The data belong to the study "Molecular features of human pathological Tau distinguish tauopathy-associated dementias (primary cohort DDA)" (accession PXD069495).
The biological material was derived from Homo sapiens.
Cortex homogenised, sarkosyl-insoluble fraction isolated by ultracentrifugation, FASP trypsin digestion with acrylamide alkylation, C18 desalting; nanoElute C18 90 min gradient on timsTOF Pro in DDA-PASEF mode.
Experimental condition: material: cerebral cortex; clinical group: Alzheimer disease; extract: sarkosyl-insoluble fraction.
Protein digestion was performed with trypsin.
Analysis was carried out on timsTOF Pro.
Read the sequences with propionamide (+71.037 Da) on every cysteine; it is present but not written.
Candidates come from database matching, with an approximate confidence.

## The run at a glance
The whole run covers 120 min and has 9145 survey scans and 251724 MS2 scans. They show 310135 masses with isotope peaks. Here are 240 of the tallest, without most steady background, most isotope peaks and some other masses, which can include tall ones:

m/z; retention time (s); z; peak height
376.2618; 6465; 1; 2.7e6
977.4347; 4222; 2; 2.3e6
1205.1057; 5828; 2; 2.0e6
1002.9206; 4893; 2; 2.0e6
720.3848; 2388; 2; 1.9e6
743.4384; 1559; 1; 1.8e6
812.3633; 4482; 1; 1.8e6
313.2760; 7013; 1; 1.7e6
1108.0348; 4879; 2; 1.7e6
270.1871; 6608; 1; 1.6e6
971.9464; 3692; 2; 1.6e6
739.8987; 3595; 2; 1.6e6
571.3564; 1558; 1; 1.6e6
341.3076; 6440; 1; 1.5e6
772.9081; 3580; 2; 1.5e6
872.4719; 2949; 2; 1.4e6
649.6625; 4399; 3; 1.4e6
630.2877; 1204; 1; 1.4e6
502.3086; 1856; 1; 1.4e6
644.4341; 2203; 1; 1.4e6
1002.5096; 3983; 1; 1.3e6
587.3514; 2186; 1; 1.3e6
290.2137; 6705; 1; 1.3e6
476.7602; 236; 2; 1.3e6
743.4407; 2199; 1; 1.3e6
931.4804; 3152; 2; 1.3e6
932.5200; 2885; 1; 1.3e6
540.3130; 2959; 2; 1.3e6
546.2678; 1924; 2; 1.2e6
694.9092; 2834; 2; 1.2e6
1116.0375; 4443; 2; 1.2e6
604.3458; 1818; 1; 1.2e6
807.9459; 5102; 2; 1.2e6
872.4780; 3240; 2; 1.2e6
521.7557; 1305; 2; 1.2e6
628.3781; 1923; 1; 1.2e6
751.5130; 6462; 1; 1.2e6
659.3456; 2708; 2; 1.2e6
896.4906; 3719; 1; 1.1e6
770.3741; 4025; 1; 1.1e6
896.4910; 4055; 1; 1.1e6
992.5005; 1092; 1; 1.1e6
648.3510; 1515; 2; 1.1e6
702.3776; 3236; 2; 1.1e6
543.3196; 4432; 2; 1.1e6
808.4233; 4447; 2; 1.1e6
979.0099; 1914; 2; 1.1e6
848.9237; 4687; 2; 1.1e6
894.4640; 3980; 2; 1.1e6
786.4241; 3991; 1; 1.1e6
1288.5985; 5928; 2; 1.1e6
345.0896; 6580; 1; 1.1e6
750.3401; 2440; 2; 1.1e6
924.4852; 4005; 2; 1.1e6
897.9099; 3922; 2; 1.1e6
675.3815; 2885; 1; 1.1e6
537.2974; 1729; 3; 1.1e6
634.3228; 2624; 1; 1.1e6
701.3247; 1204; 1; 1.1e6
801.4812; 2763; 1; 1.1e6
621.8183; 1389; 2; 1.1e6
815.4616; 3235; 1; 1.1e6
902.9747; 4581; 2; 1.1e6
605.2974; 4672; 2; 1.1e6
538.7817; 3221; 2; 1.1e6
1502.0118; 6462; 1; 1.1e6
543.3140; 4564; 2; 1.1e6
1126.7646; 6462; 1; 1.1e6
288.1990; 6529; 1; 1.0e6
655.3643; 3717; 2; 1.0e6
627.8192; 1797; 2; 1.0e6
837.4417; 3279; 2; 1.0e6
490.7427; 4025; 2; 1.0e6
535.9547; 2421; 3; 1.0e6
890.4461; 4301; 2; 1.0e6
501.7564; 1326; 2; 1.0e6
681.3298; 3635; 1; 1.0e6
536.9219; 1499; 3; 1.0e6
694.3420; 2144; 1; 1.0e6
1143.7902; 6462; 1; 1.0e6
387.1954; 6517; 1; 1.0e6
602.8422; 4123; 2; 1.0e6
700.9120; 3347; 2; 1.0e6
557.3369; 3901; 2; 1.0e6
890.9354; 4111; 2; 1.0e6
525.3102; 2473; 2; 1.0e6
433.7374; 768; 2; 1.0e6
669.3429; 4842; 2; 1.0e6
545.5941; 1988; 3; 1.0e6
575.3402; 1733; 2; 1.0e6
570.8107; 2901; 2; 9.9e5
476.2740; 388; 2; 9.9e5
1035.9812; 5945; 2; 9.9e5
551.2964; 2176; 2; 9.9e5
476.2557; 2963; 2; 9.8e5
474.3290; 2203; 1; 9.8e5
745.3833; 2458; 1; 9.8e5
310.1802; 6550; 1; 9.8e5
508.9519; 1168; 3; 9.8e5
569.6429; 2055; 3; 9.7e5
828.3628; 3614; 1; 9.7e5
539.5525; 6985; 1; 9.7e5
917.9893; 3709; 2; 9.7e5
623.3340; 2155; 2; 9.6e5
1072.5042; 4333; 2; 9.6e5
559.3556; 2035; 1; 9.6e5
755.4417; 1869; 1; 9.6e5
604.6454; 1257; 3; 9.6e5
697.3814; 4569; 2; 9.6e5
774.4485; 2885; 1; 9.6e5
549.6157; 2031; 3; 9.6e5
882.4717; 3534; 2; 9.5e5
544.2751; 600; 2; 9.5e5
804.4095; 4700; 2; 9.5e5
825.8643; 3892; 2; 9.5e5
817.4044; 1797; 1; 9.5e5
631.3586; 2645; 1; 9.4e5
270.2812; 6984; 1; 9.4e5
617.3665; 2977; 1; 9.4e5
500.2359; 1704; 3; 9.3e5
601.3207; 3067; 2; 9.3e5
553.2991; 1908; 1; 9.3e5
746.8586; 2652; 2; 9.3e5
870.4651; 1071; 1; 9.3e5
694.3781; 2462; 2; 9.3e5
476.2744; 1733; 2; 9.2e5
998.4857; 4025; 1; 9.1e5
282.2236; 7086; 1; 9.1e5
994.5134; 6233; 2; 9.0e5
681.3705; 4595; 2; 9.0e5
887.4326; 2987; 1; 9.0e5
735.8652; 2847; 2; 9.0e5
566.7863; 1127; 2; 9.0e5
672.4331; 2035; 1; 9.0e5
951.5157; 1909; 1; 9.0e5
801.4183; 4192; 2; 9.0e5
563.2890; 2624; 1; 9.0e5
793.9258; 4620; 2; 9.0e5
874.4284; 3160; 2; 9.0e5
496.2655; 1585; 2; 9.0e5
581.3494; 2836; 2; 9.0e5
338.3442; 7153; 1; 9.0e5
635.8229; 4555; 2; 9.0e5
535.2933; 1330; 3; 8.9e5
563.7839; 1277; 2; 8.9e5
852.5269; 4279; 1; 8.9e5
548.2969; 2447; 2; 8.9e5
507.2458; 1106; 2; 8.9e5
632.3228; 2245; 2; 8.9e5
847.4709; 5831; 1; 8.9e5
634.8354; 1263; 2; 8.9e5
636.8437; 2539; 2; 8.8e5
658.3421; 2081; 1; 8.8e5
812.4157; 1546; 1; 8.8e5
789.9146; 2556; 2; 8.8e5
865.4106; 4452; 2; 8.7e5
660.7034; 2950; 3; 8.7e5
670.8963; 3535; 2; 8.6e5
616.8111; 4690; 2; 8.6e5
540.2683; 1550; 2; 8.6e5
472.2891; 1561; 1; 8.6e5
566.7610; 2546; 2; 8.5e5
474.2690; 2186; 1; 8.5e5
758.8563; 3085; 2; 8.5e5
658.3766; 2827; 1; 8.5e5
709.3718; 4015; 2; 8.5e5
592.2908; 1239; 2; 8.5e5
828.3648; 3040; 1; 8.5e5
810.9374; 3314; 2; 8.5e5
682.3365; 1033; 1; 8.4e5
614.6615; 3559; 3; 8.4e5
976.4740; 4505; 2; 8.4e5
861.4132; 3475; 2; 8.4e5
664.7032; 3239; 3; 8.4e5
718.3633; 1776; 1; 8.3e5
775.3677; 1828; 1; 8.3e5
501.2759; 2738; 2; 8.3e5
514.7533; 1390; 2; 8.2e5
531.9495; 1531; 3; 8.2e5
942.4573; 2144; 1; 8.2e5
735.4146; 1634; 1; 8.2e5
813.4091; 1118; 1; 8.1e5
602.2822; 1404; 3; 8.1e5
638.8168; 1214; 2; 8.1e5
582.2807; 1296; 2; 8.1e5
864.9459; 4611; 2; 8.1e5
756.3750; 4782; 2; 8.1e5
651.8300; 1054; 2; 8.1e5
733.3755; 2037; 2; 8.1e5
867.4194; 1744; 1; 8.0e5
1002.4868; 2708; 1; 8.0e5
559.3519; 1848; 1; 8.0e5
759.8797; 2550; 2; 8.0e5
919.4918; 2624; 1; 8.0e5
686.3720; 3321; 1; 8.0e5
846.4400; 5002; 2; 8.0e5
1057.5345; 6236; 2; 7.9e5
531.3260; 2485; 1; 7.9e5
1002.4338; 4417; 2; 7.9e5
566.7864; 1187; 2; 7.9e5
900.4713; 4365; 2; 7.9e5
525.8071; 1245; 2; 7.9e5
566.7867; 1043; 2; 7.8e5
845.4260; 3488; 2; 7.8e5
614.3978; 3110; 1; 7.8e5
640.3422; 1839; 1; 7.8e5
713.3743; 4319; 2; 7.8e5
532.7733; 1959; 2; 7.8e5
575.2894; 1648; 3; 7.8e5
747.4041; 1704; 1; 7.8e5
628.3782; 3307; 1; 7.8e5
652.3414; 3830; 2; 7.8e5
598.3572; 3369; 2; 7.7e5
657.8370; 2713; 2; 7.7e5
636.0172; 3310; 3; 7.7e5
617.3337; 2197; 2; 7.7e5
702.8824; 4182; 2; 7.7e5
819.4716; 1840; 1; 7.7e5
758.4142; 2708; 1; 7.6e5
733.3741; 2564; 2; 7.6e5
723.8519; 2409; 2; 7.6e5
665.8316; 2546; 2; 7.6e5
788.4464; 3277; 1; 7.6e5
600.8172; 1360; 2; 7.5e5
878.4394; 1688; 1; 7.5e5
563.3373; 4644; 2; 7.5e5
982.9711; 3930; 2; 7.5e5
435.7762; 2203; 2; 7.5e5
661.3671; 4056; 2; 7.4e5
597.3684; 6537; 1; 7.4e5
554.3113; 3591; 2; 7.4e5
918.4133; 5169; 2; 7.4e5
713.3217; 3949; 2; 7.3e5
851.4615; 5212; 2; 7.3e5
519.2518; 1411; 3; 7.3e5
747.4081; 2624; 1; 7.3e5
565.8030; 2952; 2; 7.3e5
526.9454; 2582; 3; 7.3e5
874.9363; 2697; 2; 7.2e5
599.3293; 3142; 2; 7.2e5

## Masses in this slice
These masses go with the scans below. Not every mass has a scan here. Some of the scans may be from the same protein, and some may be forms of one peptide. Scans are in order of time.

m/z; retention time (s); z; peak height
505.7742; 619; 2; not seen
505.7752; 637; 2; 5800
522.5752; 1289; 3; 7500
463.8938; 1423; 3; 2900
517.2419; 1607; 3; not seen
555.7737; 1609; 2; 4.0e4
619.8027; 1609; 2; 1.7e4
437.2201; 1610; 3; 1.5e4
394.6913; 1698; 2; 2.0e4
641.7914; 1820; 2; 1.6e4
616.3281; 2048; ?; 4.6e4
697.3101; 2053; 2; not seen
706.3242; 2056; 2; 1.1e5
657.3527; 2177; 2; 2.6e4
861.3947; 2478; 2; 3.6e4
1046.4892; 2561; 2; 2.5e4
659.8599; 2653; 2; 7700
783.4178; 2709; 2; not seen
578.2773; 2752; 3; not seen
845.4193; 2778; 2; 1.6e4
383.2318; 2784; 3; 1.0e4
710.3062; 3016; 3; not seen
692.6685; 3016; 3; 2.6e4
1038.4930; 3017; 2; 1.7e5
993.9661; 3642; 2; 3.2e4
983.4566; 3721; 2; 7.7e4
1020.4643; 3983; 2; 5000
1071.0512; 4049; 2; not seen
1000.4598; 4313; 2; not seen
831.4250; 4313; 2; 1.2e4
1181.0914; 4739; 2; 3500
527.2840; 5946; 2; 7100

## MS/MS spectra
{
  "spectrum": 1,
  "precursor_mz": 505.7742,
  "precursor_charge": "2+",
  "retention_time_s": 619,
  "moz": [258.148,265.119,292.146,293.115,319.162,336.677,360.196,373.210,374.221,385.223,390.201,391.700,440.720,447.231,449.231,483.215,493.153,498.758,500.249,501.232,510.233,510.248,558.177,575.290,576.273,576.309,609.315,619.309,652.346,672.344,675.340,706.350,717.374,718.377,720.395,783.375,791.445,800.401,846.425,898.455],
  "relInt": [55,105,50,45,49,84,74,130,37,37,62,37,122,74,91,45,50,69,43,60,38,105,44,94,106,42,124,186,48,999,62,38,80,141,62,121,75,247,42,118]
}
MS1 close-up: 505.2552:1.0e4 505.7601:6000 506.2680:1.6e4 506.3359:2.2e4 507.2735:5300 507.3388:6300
Explained peaks: 360.196 (y3); 447.231 (y4); 575.290 (y5); 672.344 (y6); 336.677 (y6^2); 800.401 (y7); 449.231 (y8^2); 783.375 (y7-NH3); 391.700 (y7-H2O^2); 440.720 (y8-NH3^2)
ID: LPQPQSGQR
Reliability: firm, 99%
Protein: Plexin-A4 (PLXNA4, Q9HCM2) (or a close relative)

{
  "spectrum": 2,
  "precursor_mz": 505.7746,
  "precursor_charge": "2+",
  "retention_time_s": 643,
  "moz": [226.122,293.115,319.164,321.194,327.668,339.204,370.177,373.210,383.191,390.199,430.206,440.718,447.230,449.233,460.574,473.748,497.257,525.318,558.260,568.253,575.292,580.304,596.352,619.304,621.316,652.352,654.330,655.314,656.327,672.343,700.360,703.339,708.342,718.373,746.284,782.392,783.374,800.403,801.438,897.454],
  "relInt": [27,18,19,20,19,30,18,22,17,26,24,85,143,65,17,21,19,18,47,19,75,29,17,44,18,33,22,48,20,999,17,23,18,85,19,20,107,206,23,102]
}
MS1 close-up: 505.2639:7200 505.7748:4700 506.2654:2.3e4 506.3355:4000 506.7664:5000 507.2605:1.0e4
The same precursor as scan 1 and at about the same time. The peaks in common include scan 1's y4, y5, y6, y7 and y8^2.
Explained peaks: 447.230 (y4); 575.292 (y5); 672.343 (y6); 800.403 (y7); 897.454 (y8); 449.233 (y8^2); 339.204 (b3); 430.206 (y4-NH3); 558.260 (y5-NH3); 654.330 (y6-H2O); 655.314 (y6-NH3); 327.668 (y6-H2O^2); 782.392 (y7-H2O); 783.374 (y7-NH3); 440.718 (y8-NH3^2); 321.194 (b3-H2O); 497.257 (parent-NH3^2)
ID: LPQPQSGQR
Reliability: firm, 99%
Protein: Plexin-A4 (PLXNA4, Q9HCM2) (or a close relative)

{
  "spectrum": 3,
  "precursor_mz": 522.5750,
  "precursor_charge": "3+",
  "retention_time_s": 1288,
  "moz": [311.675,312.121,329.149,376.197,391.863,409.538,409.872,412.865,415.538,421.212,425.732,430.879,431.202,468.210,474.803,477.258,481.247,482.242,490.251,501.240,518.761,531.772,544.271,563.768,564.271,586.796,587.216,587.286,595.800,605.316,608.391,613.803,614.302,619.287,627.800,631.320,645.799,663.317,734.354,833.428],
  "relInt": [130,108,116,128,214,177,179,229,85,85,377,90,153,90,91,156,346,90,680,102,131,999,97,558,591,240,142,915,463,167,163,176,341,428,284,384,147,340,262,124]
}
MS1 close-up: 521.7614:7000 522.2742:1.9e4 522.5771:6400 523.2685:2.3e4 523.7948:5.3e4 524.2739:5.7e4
Explained peaks: 311.675 (y4^2); 376.197 (y5^2); 425.732 (y6^2); 490.251 (y7^2); 563.768 (y8^2); 627.800 (y9^2); 663.317 (y10^2); 312.121 (b3); 587.216 (b5); 477.258 (y3-NH3); 605.316 (y4-NH3); 734.354 (y5-NH3); 833.428 (y6-NH3); 481.247 (y7-H2O^2); 531.772 (y8-CH4SO^2); 595.800 (y9-CH4SO^2); 619.287 (y9-NH3^2); 631.320 (y10-CH4SO^2); 501.240 (parent-CH4SO^3); 564.271 (y8^2 isotope)
ID: (pyro)-EEAQM(ox)EVEQYRR
Reliability: fair, 75%
Protein: V-type proton ATPase subunit G 2 (ATP6V1G2, O95670), if the peptide is right

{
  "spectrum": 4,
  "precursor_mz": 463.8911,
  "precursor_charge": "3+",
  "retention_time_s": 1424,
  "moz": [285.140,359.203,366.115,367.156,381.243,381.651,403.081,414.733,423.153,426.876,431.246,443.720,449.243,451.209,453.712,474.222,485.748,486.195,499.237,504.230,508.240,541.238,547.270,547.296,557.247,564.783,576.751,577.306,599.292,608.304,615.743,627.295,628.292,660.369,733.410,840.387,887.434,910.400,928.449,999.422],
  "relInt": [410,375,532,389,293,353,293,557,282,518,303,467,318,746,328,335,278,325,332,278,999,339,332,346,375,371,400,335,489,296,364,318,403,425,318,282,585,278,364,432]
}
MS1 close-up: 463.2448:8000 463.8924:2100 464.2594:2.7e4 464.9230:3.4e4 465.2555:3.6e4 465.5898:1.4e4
Explained peaks: 443.720 (y7^2); 508.240 (y8^2); 564.783 (y9^2); 608.304 (y10^2); 504.230 (b5); 499.237 (y8-H2O^2); 599.292 (y10-H2O^2)
ID: SSSLEGFHNHFK
Reliability: good, 90%
Protein: GRB2-associated-binding protein 1 (GAB1, Q13480)

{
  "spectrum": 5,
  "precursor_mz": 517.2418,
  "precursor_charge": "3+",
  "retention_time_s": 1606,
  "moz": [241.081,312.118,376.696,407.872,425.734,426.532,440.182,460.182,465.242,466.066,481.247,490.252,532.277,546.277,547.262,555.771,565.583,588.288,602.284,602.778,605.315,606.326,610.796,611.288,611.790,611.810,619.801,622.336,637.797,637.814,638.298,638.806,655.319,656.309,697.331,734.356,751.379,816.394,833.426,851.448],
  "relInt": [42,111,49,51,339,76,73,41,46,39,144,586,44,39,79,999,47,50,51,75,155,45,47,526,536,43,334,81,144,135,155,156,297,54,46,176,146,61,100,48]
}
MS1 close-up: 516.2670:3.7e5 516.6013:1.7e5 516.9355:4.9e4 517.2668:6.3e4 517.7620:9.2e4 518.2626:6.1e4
Explained peaks: 622.336 (y4); 751.379 (y5); 425.734 (y6^2); 490.252 (y7^2); 555.771 (y8^2); 619.801 (y9^2); 655.319 (y10^2); 241.081 (b2); 312.118 (b3); 440.182 (b4); 605.315 (y4-NH3); 734.356 (y5-NH3); 833.426 (y6-NH3); 481.247 (y7-H2O^2); 547.262 (y8-NH3^2); 610.796 (y9-H2O^2); 611.288 (y9-NH3^2); 611.790 (y9-NH3^2 isotope)
ID: (pyro)-EEAQMEVEQYRR
Reliability: fair, 75%
Protein: V-type proton ATPase subunit G 2 (ATP6V1G2, O95670), if the peptide is right

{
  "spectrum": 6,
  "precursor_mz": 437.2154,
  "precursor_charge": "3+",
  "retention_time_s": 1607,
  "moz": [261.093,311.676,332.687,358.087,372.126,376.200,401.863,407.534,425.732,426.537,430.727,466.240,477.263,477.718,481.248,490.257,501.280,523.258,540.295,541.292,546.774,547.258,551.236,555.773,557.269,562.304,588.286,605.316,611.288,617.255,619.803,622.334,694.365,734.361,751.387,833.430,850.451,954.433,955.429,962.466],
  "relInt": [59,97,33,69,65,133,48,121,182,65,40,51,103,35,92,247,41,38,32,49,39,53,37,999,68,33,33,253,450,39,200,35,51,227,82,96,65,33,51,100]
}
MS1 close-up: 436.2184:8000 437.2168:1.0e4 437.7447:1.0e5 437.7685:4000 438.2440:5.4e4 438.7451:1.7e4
Explained peaks: 311.676 (y4^2); 751.387 (y5); 376.200 (y5^2); 850.451 (y6); 425.732 (y6^2); 490.257 (y7^2); 555.773 (y8^2); 619.803 (y9^2); 477.263 (y3-NH3); 605.316 (y4-NH3); 734.361 (y5-NH3); 833.430 (y6-NH3); 962.466 (y7-NH3); 481.248 (y7-H2O^2); 546.774 (y8-H2O^2); 547.258 (y8-NH3^2); 611.288 (y9-NH3^2); 261.093 (int ME)
ID: AQMEVEQYRR
Reliability: firm, 99%
Protein: V-type proton ATPase subunit G 2 (ATP6V1G2, O95670)

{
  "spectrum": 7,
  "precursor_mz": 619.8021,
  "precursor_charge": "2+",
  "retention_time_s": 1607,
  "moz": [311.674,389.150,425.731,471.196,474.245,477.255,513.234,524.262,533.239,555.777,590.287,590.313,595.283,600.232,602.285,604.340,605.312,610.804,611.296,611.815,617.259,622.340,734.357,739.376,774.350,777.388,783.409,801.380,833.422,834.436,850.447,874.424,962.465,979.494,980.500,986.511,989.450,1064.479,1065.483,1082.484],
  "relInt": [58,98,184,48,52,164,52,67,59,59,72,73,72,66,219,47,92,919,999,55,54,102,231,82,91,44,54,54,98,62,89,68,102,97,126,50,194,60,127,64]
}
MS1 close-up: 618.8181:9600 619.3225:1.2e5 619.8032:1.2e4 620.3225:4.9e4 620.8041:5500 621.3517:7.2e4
Against scan 6, this peptide measures about 71.03 Da lighter. Recurring here: scan 6's y4^2, y6, y6^2 and y8^2.
Explained peaks: 622.340 (y4); 311.674 (y4^2); 850.447 (y6); 425.731 (y6^2); 979.494 (y7); 555.777 (y8^2); 389.150 (b3); 617.259 (b5); 1064.479 (b8); 477.255 (y3-NH3); 605.312 (y4-NH3); 734.357 (y5-NH3); 833.422 (y6-NH3); 962.465 (y7-NH3); 471.196 (b4-NH3); 600.232 (b5-NH3); 610.804 (parent-H2O^2); 611.296 (parent-NH3^2)
ID: QMEVEQYRR
Reliability: firm, 99%
Protein: V-type proton ATPase subunit G 2 (ATP6V1G2, O95670)

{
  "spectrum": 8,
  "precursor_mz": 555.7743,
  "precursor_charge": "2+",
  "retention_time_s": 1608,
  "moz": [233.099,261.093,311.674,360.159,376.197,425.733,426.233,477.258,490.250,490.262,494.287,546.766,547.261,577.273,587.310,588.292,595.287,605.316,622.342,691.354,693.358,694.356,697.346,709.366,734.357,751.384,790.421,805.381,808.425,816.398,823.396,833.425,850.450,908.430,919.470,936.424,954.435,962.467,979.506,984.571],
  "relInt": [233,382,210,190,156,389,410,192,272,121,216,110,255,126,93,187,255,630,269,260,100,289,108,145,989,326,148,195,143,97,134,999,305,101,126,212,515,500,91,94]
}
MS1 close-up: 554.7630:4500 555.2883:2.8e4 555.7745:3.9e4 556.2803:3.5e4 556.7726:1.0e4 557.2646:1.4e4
Relative to scan 7, the neutral mass is about 128.06 Da lighter. Shared peaks include scan 7's y4, y4^2, y6, y6^2 and y7. Moved by the same mass: scan 7's b3 to 261.093 (b2 here), b8 to 936.424 (b7 here).
Explained peaks: 494.287 (y3); 622.342 (y4); 311.674 (y4^2); 751.384 (y5); 376.197 (y5^2); 850.450 (y6); 425.733 (y6^2); 979.506 (y7); 490.250 (y7^2); 261.093 (b2); 360.159 (b3); 936.424 (b7); 477.258 (y3-NH3); 605.316 (y4-NH3); 734.357 (y5-NH3); 833.425 (y6-NH3); 962.467 (y7-NH3); 233.099 (a2); 908.430 (a7); 546.766 (parent-H2O^2); 547.261 (parent-NH3^2); 577.273 (int EQYR); 426.233 (y6^2 isotope)
ID: MEVEQYRR
Reliability: firm, 99%
Protein: V-type proton ATPase subunit G 2 (ATP6V1G2, O95670)

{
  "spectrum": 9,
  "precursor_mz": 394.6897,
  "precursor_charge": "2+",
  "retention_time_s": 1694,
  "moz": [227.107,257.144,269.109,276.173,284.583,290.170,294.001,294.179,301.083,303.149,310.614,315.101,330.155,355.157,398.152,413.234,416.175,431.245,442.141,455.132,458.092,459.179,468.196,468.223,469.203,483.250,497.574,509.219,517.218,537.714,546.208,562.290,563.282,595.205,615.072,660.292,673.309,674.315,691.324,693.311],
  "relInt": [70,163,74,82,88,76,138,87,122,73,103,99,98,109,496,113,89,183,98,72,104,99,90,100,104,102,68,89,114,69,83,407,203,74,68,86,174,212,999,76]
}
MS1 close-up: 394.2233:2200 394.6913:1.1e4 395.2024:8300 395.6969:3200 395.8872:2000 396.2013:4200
Explained peaks: 294.179 (y2); 431.245 (y3); 674.315 (y6)
ID: NEGGHFK
Reliability: speculative, 35%
Protein: Cytokine receptor-like factor 3 (CRLF3, Q8IUI8), if the peptide is right

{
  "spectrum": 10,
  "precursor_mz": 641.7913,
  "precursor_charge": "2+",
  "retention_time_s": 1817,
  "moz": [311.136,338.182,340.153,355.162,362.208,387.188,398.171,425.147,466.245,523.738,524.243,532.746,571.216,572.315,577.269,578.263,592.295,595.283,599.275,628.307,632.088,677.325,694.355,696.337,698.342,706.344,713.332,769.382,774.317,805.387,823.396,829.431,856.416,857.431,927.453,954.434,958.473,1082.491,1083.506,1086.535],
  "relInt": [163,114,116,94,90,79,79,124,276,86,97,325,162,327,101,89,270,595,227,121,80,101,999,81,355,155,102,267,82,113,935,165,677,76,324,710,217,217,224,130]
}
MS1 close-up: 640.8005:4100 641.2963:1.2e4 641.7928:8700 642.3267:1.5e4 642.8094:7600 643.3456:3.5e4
Explained peaks: 338.182 (y2); 466.245 (y3); 595.283 (y4); 694.355 (y5); 823.396 (y6); 954.434 (y7); 1082.491 (y8); 577.269 (y9^2); 578.263 (y4-NH3); 677.325 (y5-NH3); 805.387 (y6-H2O); 532.746 (y8-H2O^2); 311.136 (b3-H2O); 571.216 (b5-H2O)
ID: EAQMEVEQYR
Reliability: firm, 99%
Protein: V-type proton ATPase subunit G 2 (ATP6V1G2, O95670)

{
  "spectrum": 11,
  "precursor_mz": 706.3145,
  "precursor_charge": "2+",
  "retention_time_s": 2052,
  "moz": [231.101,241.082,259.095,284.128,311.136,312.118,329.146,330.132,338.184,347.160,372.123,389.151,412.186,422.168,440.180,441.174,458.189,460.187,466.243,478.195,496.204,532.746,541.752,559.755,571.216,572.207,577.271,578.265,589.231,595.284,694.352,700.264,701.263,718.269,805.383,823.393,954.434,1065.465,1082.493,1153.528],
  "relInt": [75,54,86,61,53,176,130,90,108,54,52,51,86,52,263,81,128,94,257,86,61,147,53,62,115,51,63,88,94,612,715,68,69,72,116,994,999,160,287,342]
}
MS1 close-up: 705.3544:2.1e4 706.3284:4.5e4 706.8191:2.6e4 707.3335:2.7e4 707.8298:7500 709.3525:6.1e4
Relative to scan 10, the neutral mass is about 129.05 Da heavier. Shared peaks include that scan's y2, y3, y4, y5, y6, y7, y8 and y9^2.
Explained peaks: 338.184 (y2); 466.243 (y3); 595.284 (y4); 694.352 (y5); 823.393 (y6); 954.434 (y7); 1082.493 (y8); 541.752 (y8^2); 1153.528 (y9); 577.271 (y9^2); 259.095 (b2); 330.132 (b3); 458.189 (b4); 589.231 (b5); 718.269 (b6); 578.265 (y4-NH3); 805.383 (y6-H2O); 1065.465 (y8-NH3); 532.746 (y8-H2O^2); 241.082 (b2-H2O); 312.118 (b3-H2O); 440.180 (b4-H2O); 571.216 (b5-H2O); 572.207 (b5-NH3); 700.264 (b6-H2O); 231.101 (a2); 311.136 (int EAQ-H2O); 329.146 (int EAQ); 389.151 (int QME); 460.187 (int EAQM)
ID: EEAQMEVEQYR
Reliability: firm, 99%
Protein: V-type proton ATPase subunit G 2 (ATP6V1G2, O95670)

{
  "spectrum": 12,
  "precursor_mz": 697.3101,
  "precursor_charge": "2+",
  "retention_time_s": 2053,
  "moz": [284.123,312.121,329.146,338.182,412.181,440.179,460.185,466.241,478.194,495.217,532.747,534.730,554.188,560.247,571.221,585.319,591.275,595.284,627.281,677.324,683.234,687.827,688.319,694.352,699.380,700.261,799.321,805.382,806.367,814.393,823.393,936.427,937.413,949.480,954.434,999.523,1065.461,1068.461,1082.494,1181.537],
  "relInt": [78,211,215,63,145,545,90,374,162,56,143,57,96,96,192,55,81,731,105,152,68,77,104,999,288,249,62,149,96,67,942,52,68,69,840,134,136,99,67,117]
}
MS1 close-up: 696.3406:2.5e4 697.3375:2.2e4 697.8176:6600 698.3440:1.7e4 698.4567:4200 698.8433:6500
Compared with scan 11, this peptide measures about 18.01 Da lighter. Shared peaks include that scan's y2, y3, y4, y5, y6, y7 and y8. Moved by the same mass: that scan's b3 to 312.121, b4 to 440.179, b5 to 571.221, b6 to 700.261.
Explained peaks: 338.182 (y2); 466.241 (y3); 595.284 (y4); 694.352 (y5); 823.393 (y6); 954.434 (y7); 1082.494 (y8); 312.121 (b3); 440.179 (b4); 571.221 (b5); 700.261 (b6); 677.324 (y5-NH3); 805.382 (y6-H2O); 806.367 (y6-NH3); 936.427 (y7-H2O); 937.413 (y7-NH3); 1065.461 (y8-NH3); 532.747 (y8-H2O^2); 554.188 (b5-NH3); 683.234 (b6-NH3); 284.123 (a3); 412.181 (a4); 329.146 (int EAQ); 460.185 (int EAQM)
ID: (pyro)-EEAQMEVEQYR
Reliability: fair, 75%
Protein: V-type proton ATPase subunit G 2 (ATP6V1G2, O95670), if the peptide is right

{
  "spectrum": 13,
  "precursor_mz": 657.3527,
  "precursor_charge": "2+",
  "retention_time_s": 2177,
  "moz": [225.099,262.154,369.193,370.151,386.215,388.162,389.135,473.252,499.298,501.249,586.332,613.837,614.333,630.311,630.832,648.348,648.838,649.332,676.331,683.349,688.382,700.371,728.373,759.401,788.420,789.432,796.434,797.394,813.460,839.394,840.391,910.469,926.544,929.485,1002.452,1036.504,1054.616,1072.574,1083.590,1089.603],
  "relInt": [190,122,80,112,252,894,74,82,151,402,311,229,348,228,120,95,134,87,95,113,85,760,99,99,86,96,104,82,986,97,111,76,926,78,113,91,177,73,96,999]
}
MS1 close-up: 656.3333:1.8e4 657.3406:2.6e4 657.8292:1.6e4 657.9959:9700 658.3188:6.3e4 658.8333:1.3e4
Explained peaks: 386.215 (y3); 499.298 (y4); 586.332 (y5); 700.371 (y6); 813.460 (y7); 926.544 (y8); 1089.603 (y9); 613.837 (y10^2); 225.099 (b2); 388.162 (b3); 501.249 (b4); 614.333 (b5); 728.373 (b6); 369.193 (y3-NH3); 683.349 (y6-NH3); 796.434 (y7-NH3); 1072.574 (y9-NH3); 370.151 (b3-H2O); 797.394 (b7-H2O); 910.469 (b8-H2O); 473.252 (a4); 648.348 (parent-H2O^2); 648.838 (parent-NH3^2)
ID: SHYIINSLPNR
Reliability: firm, 99%
Protein: Crk-like protein (CRKL, P46109)

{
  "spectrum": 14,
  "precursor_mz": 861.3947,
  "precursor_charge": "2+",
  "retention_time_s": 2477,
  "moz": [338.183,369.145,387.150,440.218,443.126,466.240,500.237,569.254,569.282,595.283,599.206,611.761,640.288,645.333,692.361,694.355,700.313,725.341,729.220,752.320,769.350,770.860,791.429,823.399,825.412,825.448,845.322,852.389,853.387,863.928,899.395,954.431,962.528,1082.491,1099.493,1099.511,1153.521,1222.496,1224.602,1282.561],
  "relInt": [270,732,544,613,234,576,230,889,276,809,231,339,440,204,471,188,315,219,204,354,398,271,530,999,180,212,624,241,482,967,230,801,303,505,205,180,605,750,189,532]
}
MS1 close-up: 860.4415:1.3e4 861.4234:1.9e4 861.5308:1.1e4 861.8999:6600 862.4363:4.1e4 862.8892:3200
Against scan 11, the neutral mass is about 310.16 Da heavier. The peaks in common include scan 11's y2, y3, y4, y5, y6, y7, y8 and y9. Shifted by that mass: scan 11's b2 to 569.254 (b5 here), b3 to 640.288 (b6 here), b5 to 899.395 (b8 here).
Explained peaks: 338.183 (y2); 466.240 (y3); 595.283 (y4); 694.355 (y5); 823.399 (y6); 954.431 (y7); 1082.491 (y8); 1153.521 (y9); 1282.561 (y10); 440.218 (b4); 569.254 (b5); 640.288 (b6); 899.395 (b8); 852.389 (parent-H2O^2)
ID: (pyro)-QAKEEAQMEVEQYR
Reliability: firm, 99%
Protein: V-type proton ATPase subunit G 2 (ATP6V1G2, O95670)

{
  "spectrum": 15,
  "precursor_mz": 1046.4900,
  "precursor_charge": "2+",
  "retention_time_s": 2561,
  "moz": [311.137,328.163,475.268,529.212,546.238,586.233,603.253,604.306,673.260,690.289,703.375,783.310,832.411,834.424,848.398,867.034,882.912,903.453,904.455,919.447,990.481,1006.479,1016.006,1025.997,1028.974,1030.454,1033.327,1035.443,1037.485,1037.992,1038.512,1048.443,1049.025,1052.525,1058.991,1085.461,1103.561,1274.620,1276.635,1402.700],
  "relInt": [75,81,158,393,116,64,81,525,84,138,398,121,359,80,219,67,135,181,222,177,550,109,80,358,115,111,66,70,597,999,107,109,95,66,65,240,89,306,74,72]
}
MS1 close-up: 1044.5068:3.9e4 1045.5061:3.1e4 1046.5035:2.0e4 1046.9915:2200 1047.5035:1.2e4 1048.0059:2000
Explained peaks: 475.268 (y4); 604.306 (y5); 703.375 (y6); 832.411 (y7); 903.453 (y8); 990.481 (y9); 1103.561 (y10); 1274.620 (y12); 1402.700 (y13); 882.912 (y17^2); 328.163 (b3); 546.238 (b5); 603.253 (b6); 690.289 (b7); 311.137 (b3-NH3); 529.212 (b5-NH3); 586.233 (b6-NH3); 673.260 (b7-NH3); 1085.461 (b11-NH3); 1037.485 (parent-H2O^2); 1037.992 (parent-NH3^2)
ID: QQAAM(ox)GSQGNLSAEVEQATR
Reliability: firm, 99%
Protein: V-type proton ATPase subunit G 2 (ATP6V1G2, O95670)

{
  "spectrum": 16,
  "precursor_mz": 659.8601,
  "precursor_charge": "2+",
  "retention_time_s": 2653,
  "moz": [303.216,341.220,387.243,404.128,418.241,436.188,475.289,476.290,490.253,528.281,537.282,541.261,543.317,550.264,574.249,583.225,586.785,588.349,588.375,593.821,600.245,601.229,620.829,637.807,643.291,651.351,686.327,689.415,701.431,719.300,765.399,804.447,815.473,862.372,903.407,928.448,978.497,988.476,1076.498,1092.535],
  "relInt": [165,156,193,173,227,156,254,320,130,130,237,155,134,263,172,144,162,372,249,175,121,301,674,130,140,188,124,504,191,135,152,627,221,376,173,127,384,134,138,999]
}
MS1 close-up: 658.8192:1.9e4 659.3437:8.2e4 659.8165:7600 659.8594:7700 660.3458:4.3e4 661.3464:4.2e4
Explained peaks: 475.289 (y4); 588.375 (y5); 689.415 (y6); 804.447 (y7); 978.497 (y8); 1092.535 (y9); 341.220 (b3); 928.448 (b8-NH3); 651.351 (parent-NH3^2); 404.128 (int NCD)
ID: ILNCDTITQVK
Reliability: firm, 99%
Protein: Plexin-A4 (PLXNA4, Q9HCM2)

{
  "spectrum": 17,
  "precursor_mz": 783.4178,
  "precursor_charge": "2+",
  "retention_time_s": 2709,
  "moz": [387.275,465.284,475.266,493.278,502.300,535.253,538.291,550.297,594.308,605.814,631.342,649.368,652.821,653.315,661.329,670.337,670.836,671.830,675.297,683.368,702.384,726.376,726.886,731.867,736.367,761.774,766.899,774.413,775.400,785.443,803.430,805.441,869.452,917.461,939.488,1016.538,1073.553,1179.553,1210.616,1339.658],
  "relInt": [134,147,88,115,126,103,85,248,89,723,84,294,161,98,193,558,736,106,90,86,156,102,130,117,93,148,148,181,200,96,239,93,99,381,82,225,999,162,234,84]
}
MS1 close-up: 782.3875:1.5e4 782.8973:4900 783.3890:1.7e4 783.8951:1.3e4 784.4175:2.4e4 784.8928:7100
Explained peaks: 387.275 (y3); 502.300 (y4); 631.342 (y5); 702.384 (y6); 803.430 (y7); 917.461 (y8); 1016.538 (y9); 1073.553 (y10); 1210.616 (y11); 605.814 (y11^2); 1339.658 (y12); 670.337 (y12^2); 726.886 (y13^2); 493.278 (b4); 550.297 (b5); 649.368 (b6); 1179.553 (b11); 661.329 (y12-H2O^2); 475.266 (b4-H2O); 465.284 (a4); 774.413 (parent-H2O^2); 670.836 (y12^2 isotope)
ID: LIEHGVNTAEDLVR
Reliability: firm, 99%
Protein: Cytokine receptor-like factor 3 (CRLF3, Q8IUI8)

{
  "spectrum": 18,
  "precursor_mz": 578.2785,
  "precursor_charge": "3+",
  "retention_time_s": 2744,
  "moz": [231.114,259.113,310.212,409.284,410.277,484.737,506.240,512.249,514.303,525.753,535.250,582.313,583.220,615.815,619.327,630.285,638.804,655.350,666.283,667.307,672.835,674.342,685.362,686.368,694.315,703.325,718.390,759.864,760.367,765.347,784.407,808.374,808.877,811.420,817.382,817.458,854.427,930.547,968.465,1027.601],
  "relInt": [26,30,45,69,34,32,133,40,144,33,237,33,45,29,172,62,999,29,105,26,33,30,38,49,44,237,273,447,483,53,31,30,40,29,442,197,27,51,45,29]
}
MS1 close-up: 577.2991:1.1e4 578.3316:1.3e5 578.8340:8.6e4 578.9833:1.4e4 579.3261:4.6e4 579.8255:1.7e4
Explained peaks: 535.250 (y5); 666.283 (y6); 765.347 (y7); 525.753 (y9^2); 638.804 (y11^2); 703.325 (y12^2); 759.864 (y13^2); 817.382 (y14^2); 968.465 (b8); 484.737 (b8^2); 630.285 (y11-NH3^2); 694.315 (y12-H2O^2); 808.374 (y14-H2O^2); 808.877 (y14-NH3^2); 231.114 (int VM); 512.249 (int EPER); 760.367 (y13^2 isotope)
ID: VDLEPEREVMSSEGR
Reliability: firm, 99%
Protein: Ras-related protein Rap-2c (RAP2C, Q9Y3L5)
Further peaks fit a co-eluting peptide: GAPLVVICQGK, 2+, precursor 578.34. Ions: 506.240 (y4); 619.327 (y5); 718.390 (y6); 817.458 (y7); 930.547 (y8); 1027.601 (y9)

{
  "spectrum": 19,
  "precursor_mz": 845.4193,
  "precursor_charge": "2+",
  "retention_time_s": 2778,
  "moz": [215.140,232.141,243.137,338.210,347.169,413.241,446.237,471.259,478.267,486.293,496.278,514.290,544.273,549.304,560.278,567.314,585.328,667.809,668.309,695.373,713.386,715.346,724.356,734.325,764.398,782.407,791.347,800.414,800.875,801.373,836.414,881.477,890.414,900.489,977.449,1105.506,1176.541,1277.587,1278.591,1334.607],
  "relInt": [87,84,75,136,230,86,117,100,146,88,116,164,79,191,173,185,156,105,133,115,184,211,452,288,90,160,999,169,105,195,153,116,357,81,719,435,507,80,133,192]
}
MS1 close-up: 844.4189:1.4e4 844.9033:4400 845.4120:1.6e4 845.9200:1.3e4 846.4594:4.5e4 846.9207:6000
Explained peaks: 232.141 (y2); 347.169 (y3); 446.237 (y4); 560.278 (y5); 734.325 (y6); 791.347 (y7); 890.414 (y8); 977.449 (y9); 1105.506 (y10); 1176.541 (y11); 1277.587 (y12); 1334.607 (y13); 667.809 (y13^2); 724.356 (y14^2); 243.137 (b2); 413.241 (b4); 514.290 (b5); 585.328 (b6); 713.386 (b7); 800.414 (b8); 715.346 (y14-H2O^2); 338.210 (b3-H2O); 496.278 (b5-H2O); 567.314 (b6-H2O); 695.373 (b7-H2O); 782.407 (b8-H2O); 881.477 (b9-H2O); 215.140 (a2); 486.293 (a5); 836.414 (parent-H2O^2); 668.309 (y13^2 isotope)
ID: EILGTAQSVGCNVDGR
Reliability: firm, 99%
Protein: Large ribosomal subunit protein uL11 (RPL12, P30050)

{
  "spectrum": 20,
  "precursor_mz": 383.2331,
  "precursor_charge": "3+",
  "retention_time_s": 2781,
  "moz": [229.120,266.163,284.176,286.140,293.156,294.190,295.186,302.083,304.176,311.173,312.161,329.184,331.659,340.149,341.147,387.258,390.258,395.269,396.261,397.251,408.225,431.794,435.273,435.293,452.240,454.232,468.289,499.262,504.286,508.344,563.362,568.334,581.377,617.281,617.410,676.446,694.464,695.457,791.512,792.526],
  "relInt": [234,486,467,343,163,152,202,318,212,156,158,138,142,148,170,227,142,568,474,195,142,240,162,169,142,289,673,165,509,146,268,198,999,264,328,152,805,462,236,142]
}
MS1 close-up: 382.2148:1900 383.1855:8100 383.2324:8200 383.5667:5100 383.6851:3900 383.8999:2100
Explained peaks: 284.176 (y2); 397.251 (y3); 468.289 (y4); 581.377 (y5); 694.464 (y6); 791.512 (y7); 396.261 (y7^2); 229.120 (b2); 286.140 (b3); 454.232 (b5); 266.163 (y2-H2O); 341.147 (int DGAP); 395.269 (int APLI); 435.273 (int IAIH)
ID: LDGAPLIAIHK
Reliability: firm, 99%
Protein: Haloacid dehalogenase-like hydrolase domain-containing protein 2 (HDHD2, Q9H0R4)

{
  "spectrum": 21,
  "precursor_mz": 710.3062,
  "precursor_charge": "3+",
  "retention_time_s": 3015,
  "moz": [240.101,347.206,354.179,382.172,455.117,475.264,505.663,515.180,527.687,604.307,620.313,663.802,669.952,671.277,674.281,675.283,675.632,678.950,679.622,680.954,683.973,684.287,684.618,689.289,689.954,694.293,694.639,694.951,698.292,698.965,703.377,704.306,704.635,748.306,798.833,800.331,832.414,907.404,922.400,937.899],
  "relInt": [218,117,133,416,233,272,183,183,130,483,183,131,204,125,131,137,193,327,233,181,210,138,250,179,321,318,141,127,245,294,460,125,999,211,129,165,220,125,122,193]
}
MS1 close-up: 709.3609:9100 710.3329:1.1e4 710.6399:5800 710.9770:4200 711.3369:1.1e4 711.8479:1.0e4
Explained peaks: 347.206 (y3); 475.264 (y4); 604.307 (y5); 703.377 (y6); 800.331 (y15^2); 240.101 (b2-NH3); 382.172 (b4-NH3); 704.306 (parent-H2O^3); 704.635 (parent-NH3^3)
ID: QQAAMGSQGNLSAEVEQATR with an iron(III) ion in place of three protons (+52.911 Da) (unlocalised)
Reliability: tentative, 40%
Protein: V-type proton ATPase subunit G 2 (ATP6V1G2, O95670), if the peptide is right

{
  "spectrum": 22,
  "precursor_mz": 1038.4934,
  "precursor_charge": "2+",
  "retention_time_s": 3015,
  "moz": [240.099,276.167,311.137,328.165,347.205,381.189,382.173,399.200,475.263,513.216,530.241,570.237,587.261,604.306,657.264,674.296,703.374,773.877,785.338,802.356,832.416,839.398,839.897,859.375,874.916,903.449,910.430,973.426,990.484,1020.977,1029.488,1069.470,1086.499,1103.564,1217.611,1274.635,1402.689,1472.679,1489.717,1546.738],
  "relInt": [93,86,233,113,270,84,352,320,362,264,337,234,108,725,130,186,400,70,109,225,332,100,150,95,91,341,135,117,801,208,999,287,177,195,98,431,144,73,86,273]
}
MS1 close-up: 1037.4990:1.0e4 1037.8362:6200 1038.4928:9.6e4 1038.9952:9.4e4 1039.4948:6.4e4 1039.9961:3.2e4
Against scan 15, this peptide measures about 15.99 Da lighter. The peaks in common include that scan's y5, y6, y7, y8, y9, y10, y12 and y13. Moved by the same mass, divided by the ion's charge: scan 15's b5 to 530.241, b6 to 587.261, b7 to 674.296, y17^2 to 874.916.
Explained peaks: 276.167 (y2); 347.205 (y3); 475.263 (y4); 604.306 (y5); 703.374 (y6); 832.416 (y7); 903.449 (y8); 990.484 (y9); 1103.564 (y10); 1217.611 (y11); 1274.635 (y12); 1402.689 (y13); 1489.717 (y14); 1546.738 (y15); 773.877 (y15^2); 839.398 (y16^2); 874.916 (y17^2); 910.430 (y18^2); 328.165 (b3); 399.200 (b4); 530.241 (b5); 587.261 (b6); 674.296 (b7); 802.356 (b8); 859.375 (b9); 973.426 (b10); 1086.499 (b11); 1472.679 (b15); 240.099 (b2-NH3); 311.137 (b3-NH3); 381.189 (b4-H2O); 382.173 (b4-NH3); 513.216 (b5-NH3); 570.237 (b6-NH3); 657.264 (b7-NH3); 1069.470 (b11-NH3); 1029.488 (parent-H2O^2); 839.897 (y16^2 isotope)
ID: QQAAMGSQGNLSAEVEQATR
Reliability: firm, 99%
Protein: V-type proton ATPase subunit G 2 (ATP6V1G2, O95670)

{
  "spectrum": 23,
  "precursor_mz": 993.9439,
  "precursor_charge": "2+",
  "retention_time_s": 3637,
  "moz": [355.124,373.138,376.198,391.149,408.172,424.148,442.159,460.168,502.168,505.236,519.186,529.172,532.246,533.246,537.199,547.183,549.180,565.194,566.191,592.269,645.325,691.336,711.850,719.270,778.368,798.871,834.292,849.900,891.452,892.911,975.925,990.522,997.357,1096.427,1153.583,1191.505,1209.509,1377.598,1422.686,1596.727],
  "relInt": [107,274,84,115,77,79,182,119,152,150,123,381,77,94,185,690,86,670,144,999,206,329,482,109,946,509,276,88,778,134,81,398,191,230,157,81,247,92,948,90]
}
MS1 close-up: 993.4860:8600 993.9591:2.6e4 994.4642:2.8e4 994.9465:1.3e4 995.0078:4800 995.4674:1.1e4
Explained peaks: 376.198 (y3); 505.236 (y4); 592.269 (y5); 691.336 (y6); 778.368 (y7); 891.452 (y8); 990.522 (y9); 1153.583 (y10); 1422.686 (y13); 711.850 (y13^2); 1596.727 (y14); 798.871 (y14^2); 892.911 (y16^2); 391.149 (b4); 565.194 (b5); 719.270 (b7); 834.292 (b8); 997.357 (b9); 1096.427 (b10); 1209.509 (b11); 373.138 (b4-H2O); 547.183 (b5-H2O); 1191.505 (b11-H2O); 1377.598 (b13-H2O); 537.199 (a5); 645.325 (int PGDYVL)
ID: DSSTCPGDYVLSVSENSR
Reliability: firm, 99%
Protein: Crk-like protein (CRKL, P46109)

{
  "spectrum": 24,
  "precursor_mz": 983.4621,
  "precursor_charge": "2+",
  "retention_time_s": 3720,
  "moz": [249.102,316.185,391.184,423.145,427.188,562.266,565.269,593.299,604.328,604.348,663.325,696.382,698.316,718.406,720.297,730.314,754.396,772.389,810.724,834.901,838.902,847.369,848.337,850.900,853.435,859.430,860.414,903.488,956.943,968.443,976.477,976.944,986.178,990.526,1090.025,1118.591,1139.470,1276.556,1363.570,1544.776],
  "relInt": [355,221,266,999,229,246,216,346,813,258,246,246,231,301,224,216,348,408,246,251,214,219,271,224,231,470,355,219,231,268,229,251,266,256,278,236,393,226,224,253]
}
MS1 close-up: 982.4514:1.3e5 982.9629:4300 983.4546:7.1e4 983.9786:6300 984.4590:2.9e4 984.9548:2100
Explained peaks: 604.328 (y6); 903.488 (y8); 1118.591 (y10); 772.389 (y14^2); 859.430 (y15^2); 249.102 (b2); 423.145 (b3); 848.337 (b7); 850.900 (y15-NH3^2)
ID: (pyro)-QHCPAQESQWLELSGAK
Reliability: good, 90%
Protein: Plexin-A4 (PLXNA4, Q9HCM2)

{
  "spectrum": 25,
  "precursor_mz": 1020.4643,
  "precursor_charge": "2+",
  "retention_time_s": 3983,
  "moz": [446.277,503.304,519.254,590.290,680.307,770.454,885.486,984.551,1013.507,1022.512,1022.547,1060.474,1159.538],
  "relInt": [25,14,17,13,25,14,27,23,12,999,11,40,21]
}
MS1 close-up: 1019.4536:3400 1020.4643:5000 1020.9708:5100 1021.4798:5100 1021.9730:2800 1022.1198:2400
Explained peaks: 519.254 (y4); 590.290 (y5)
ID: MPAISDQDMNAYLAEQSR
Reliability: tentative, 60%
Protein: Plexin-A4 (PLXNA4, Q9HCM2), if the peptide is right

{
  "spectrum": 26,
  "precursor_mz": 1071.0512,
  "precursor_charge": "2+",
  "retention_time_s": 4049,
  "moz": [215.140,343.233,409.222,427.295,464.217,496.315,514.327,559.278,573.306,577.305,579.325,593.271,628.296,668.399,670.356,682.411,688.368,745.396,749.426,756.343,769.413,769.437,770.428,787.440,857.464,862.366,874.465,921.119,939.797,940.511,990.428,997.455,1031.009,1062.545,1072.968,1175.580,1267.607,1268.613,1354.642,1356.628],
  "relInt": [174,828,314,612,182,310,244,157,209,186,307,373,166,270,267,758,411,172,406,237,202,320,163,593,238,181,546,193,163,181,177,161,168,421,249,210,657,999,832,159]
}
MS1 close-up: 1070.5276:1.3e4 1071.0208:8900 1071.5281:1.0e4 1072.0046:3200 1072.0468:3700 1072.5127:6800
Explained peaks: 343.233 (y3); 668.399 (y6); 940.511 (y9); 1267.607 (y12); 1354.642 (y13); 215.140 (b2); 427.295 (b4); 514.327 (b5); 688.368 (b6); 787.440 (b7); 874.465 (b8); 496.315 (b5-H2O); 670.356 (b6-H2O); 769.437 (b7-H2O); 1062.545 (parent-NH3^2); 1268.613 (y12 isotope)
ID: TLVLSCVSPDN(deam)ANSPEVPVK
Reliability: good, 85%
Protein: Plexin-A4 (PLXNA4, Q9HCM2)

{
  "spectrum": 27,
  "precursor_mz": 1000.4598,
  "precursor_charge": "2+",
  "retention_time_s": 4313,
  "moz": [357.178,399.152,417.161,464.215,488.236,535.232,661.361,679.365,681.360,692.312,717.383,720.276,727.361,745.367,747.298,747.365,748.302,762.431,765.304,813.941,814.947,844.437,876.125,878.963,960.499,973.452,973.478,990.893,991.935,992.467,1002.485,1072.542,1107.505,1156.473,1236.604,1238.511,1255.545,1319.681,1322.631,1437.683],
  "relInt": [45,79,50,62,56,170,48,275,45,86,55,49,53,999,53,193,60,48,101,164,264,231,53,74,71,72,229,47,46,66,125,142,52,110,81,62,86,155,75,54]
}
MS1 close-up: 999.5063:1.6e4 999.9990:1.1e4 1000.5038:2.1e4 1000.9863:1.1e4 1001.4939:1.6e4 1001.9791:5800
Explained peaks: 535.232 (y4); 745.367 (y6); 844.437 (y7); 973.478 (y8); 1072.542 (y9); 1322.631 (y11); 417.161 (b4); 765.304 (b7); 1156.473 (b10); 1255.545 (b11); 727.361 (y6-H2O); 399.152 (b4-H2O); 747.298 (b7-H2O); 1238.511 (b11-NH3); 991.935 (parent-NH3^2); 464.215 (int NSYV)
ID: EDTAFNSYVEVPIGCER
Reliability: firm, 99%
Protein: Plexin-A4 (PLXNA4, Q9HCM2)

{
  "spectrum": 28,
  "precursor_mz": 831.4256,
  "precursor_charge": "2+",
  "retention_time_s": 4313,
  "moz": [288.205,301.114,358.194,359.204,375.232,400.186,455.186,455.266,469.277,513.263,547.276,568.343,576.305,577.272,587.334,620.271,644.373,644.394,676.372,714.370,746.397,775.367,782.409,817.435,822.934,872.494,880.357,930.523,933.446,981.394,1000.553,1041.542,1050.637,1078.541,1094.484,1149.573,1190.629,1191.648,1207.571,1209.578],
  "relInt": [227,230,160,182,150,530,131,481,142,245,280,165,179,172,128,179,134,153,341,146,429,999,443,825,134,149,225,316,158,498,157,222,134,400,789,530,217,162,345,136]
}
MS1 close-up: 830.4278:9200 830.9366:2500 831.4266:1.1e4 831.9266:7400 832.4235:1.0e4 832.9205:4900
Explained peaks: 644.394 (y6); 1078.541 (y10); 1149.573 (y11); 301.114 (b3); 400.186 (b4); 513.263 (b5); 358.194 (y3-NH3)
ID: NADVIAGFDDGVIVEK
Reliability: good, 90%
Protein: ATP-dependent translocase ABCB1 (ABCB1, P08183)

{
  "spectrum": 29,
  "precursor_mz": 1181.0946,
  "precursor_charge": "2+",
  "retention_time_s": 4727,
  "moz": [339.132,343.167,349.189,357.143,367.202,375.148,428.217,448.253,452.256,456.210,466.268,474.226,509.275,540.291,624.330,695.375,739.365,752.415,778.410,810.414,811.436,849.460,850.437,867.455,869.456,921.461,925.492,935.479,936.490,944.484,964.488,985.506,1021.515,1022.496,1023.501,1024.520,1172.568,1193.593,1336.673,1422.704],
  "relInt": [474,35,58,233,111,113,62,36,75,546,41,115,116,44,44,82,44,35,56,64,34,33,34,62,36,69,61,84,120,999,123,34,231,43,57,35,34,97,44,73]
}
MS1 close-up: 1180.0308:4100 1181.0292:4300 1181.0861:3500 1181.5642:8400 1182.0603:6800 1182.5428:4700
Explained peaks: 452.256 (y4); 509.275 (y5); 810.414 (y8); 964.488 (y10); 1021.515 (y11); 1193.593 (y13); 1422.704 (y16); 944.484 (y21^2); 375.148 (b4); 474.226 (b5); 739.365 (b8); 935.479 (y21-H2O^2); 985.506 (y22-NH3^2); 357.143 (b4-H2O); 456.210 (b5-H2O); 921.461 (b10-H2O); 1172.568 (parent-NH3^2); 466.268 (int PPATV)
ID: (ac)-ASSSVPPATVSAATAGPGPGFGFASK
Reliability: good, 90%
Protein: Phosphatidylinositol 5-phosphate 4-kinase type-2 gamma (PIP4K2C, Q8TBX8)

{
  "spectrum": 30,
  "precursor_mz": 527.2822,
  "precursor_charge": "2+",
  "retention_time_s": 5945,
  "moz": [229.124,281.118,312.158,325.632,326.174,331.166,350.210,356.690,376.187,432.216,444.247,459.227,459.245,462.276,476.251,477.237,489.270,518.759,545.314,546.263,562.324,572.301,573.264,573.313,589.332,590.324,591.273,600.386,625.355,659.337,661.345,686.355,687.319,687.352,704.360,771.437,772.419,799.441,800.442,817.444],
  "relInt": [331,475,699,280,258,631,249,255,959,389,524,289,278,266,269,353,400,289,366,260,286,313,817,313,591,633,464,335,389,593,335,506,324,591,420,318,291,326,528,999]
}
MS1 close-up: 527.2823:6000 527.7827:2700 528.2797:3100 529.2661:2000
Explained peaks: 350.210 (y3); 376.187 (b3); 489.270 (b4); 590.324 (b5); 704.360 (b6); 817.444 (b7); 661.345 (y6-NH3); 572.301 (b5-H2O); 686.355 (b6-H2O); 799.441 (b7-H2O); 562.324 (a5); 476.251 (int FITN); 477.237 (int DFIT)
ID: LDFITNIFA
Reliability: firm, 98%
Protein: Phosphatidylinositol 5-phosphate 4-kinase type-2 gamma (PIP4K2C, Q8TBX8)

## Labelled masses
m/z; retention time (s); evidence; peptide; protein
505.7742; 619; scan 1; LPQPQSGQR; PLXNA4 (or a close relative)
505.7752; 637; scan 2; LPQPQSGQR; PLXNA4 (or a close relative)
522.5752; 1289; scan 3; (pyro)-EEAQM(ox)EVEQYRR (uncertain); ATP6V1G2, if the peptide is right
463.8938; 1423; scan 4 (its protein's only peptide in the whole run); SSSLEGFHNHFK; GAB1 (rests on one peptide)
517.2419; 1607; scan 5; (pyro)-EEAQMEVEQYRR (uncertain); ATP6V1G2, if the peptide is right
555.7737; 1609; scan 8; MEVEQYRR; ATP6V1G2
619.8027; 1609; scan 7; QMEVEQYRR; ATP6V1G2
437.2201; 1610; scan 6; AQMEVEQYRR; ATP6V1G2
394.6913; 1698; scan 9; NEGGHFK (only a guess); CRLF3, if the peptide is right
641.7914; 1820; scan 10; EAQMEVEQYR; ATP6V1G2
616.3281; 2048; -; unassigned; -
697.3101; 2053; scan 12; (pyro)-EEAQMEVEQYR (uncertain); ATP6V1G2, if the peptide is right
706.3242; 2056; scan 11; EEAQMEVEQYR; ATP6V1G2
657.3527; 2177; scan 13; SHYIINSLPNR; CRKL
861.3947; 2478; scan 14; (pyro)-QAKEEAQMEVEQYR; ATP6V1G2
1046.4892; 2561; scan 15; QQAAM(ox)GSQGNLSAEVEQATR; ATP6V1G2
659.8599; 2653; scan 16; ILNCDTITQVK; PLXNA4
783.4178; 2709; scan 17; LIEHGVNTAEDLVR; CRLF3
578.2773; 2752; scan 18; VDLEPEREVMSSEGR; RAP2C
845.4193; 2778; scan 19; EILGTAQSVGCNVDGR; RPL12
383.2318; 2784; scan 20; LDGAPLIAIHK; HDHD2
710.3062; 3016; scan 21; QQAAMGSQGNLSAEVEQATR and an iron(III) ion in place of three protons (+52.911 Da), position not fixed by the fragments (only a guess); ATP6V1G2, if the peptide is right
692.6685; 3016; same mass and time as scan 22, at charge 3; QQAAMGSQGNLSAEVEQATR; ATP6V1G2
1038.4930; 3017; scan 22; QQAAMGSQGNLSAEVEQATR; ATP6V1G2
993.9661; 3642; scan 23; DSSTCPGDYVLSVSENSR; CRKL
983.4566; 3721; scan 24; (pyro)-QHCPAQESQWLELSGAK; PLXNA4
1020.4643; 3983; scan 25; MPAISDQDMNAYLAEQSR (uncertain); PLXNA4, if the peptide is right
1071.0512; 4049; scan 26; TLVLSCVSPDN(deam)ANSPEVPVK; PLXNA4
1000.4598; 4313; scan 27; EDTAFNSYVEVPIGCER; PLXNA4
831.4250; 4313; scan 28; NADVIAGFDDGVIVEK; ABCB1
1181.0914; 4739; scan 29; (ac)-ASSSVPPATVSAATAGPGPGFGFASK; PIP4K2C
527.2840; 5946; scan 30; LDFITNIFA; PIP4K2C

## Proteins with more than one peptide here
- Scans 1, 2, 16, 24, 26 and 27: 5 peptides of Plexin-A4 (PLXNA4, Q9HCM2). These scans cover residues 286-302, 727-735, 836-852 and 1499-1529 of its 1894 residues. 1 of the peptides could also come from a close relative. Scan 25 may belong here too.
- Scans 6, 7, 8, 10, 11, 14, 15 and 22: 7 peptides of V-type proton ATPase subunit G 2 (ATP6V1G2, O95670). These scans cover residues 35-49 and 59-78 of its 118 residues. Scans 3, 5, 12 and 21 may belong here too.
- Scans 13 and 23: 2 peptides of Crk-like protein (CRKL, P46109). These scans cover residues 40-57 and 59-69 of its 303 residues.
- Scans 29 and 30: 2 peptides of Phosphatidylinositol 5-phosphate 4-kinase type-2 gamma (PIP4K2C, Q8TBX8). These scans cover residues 2-27 and 413-421 of its 421 residues.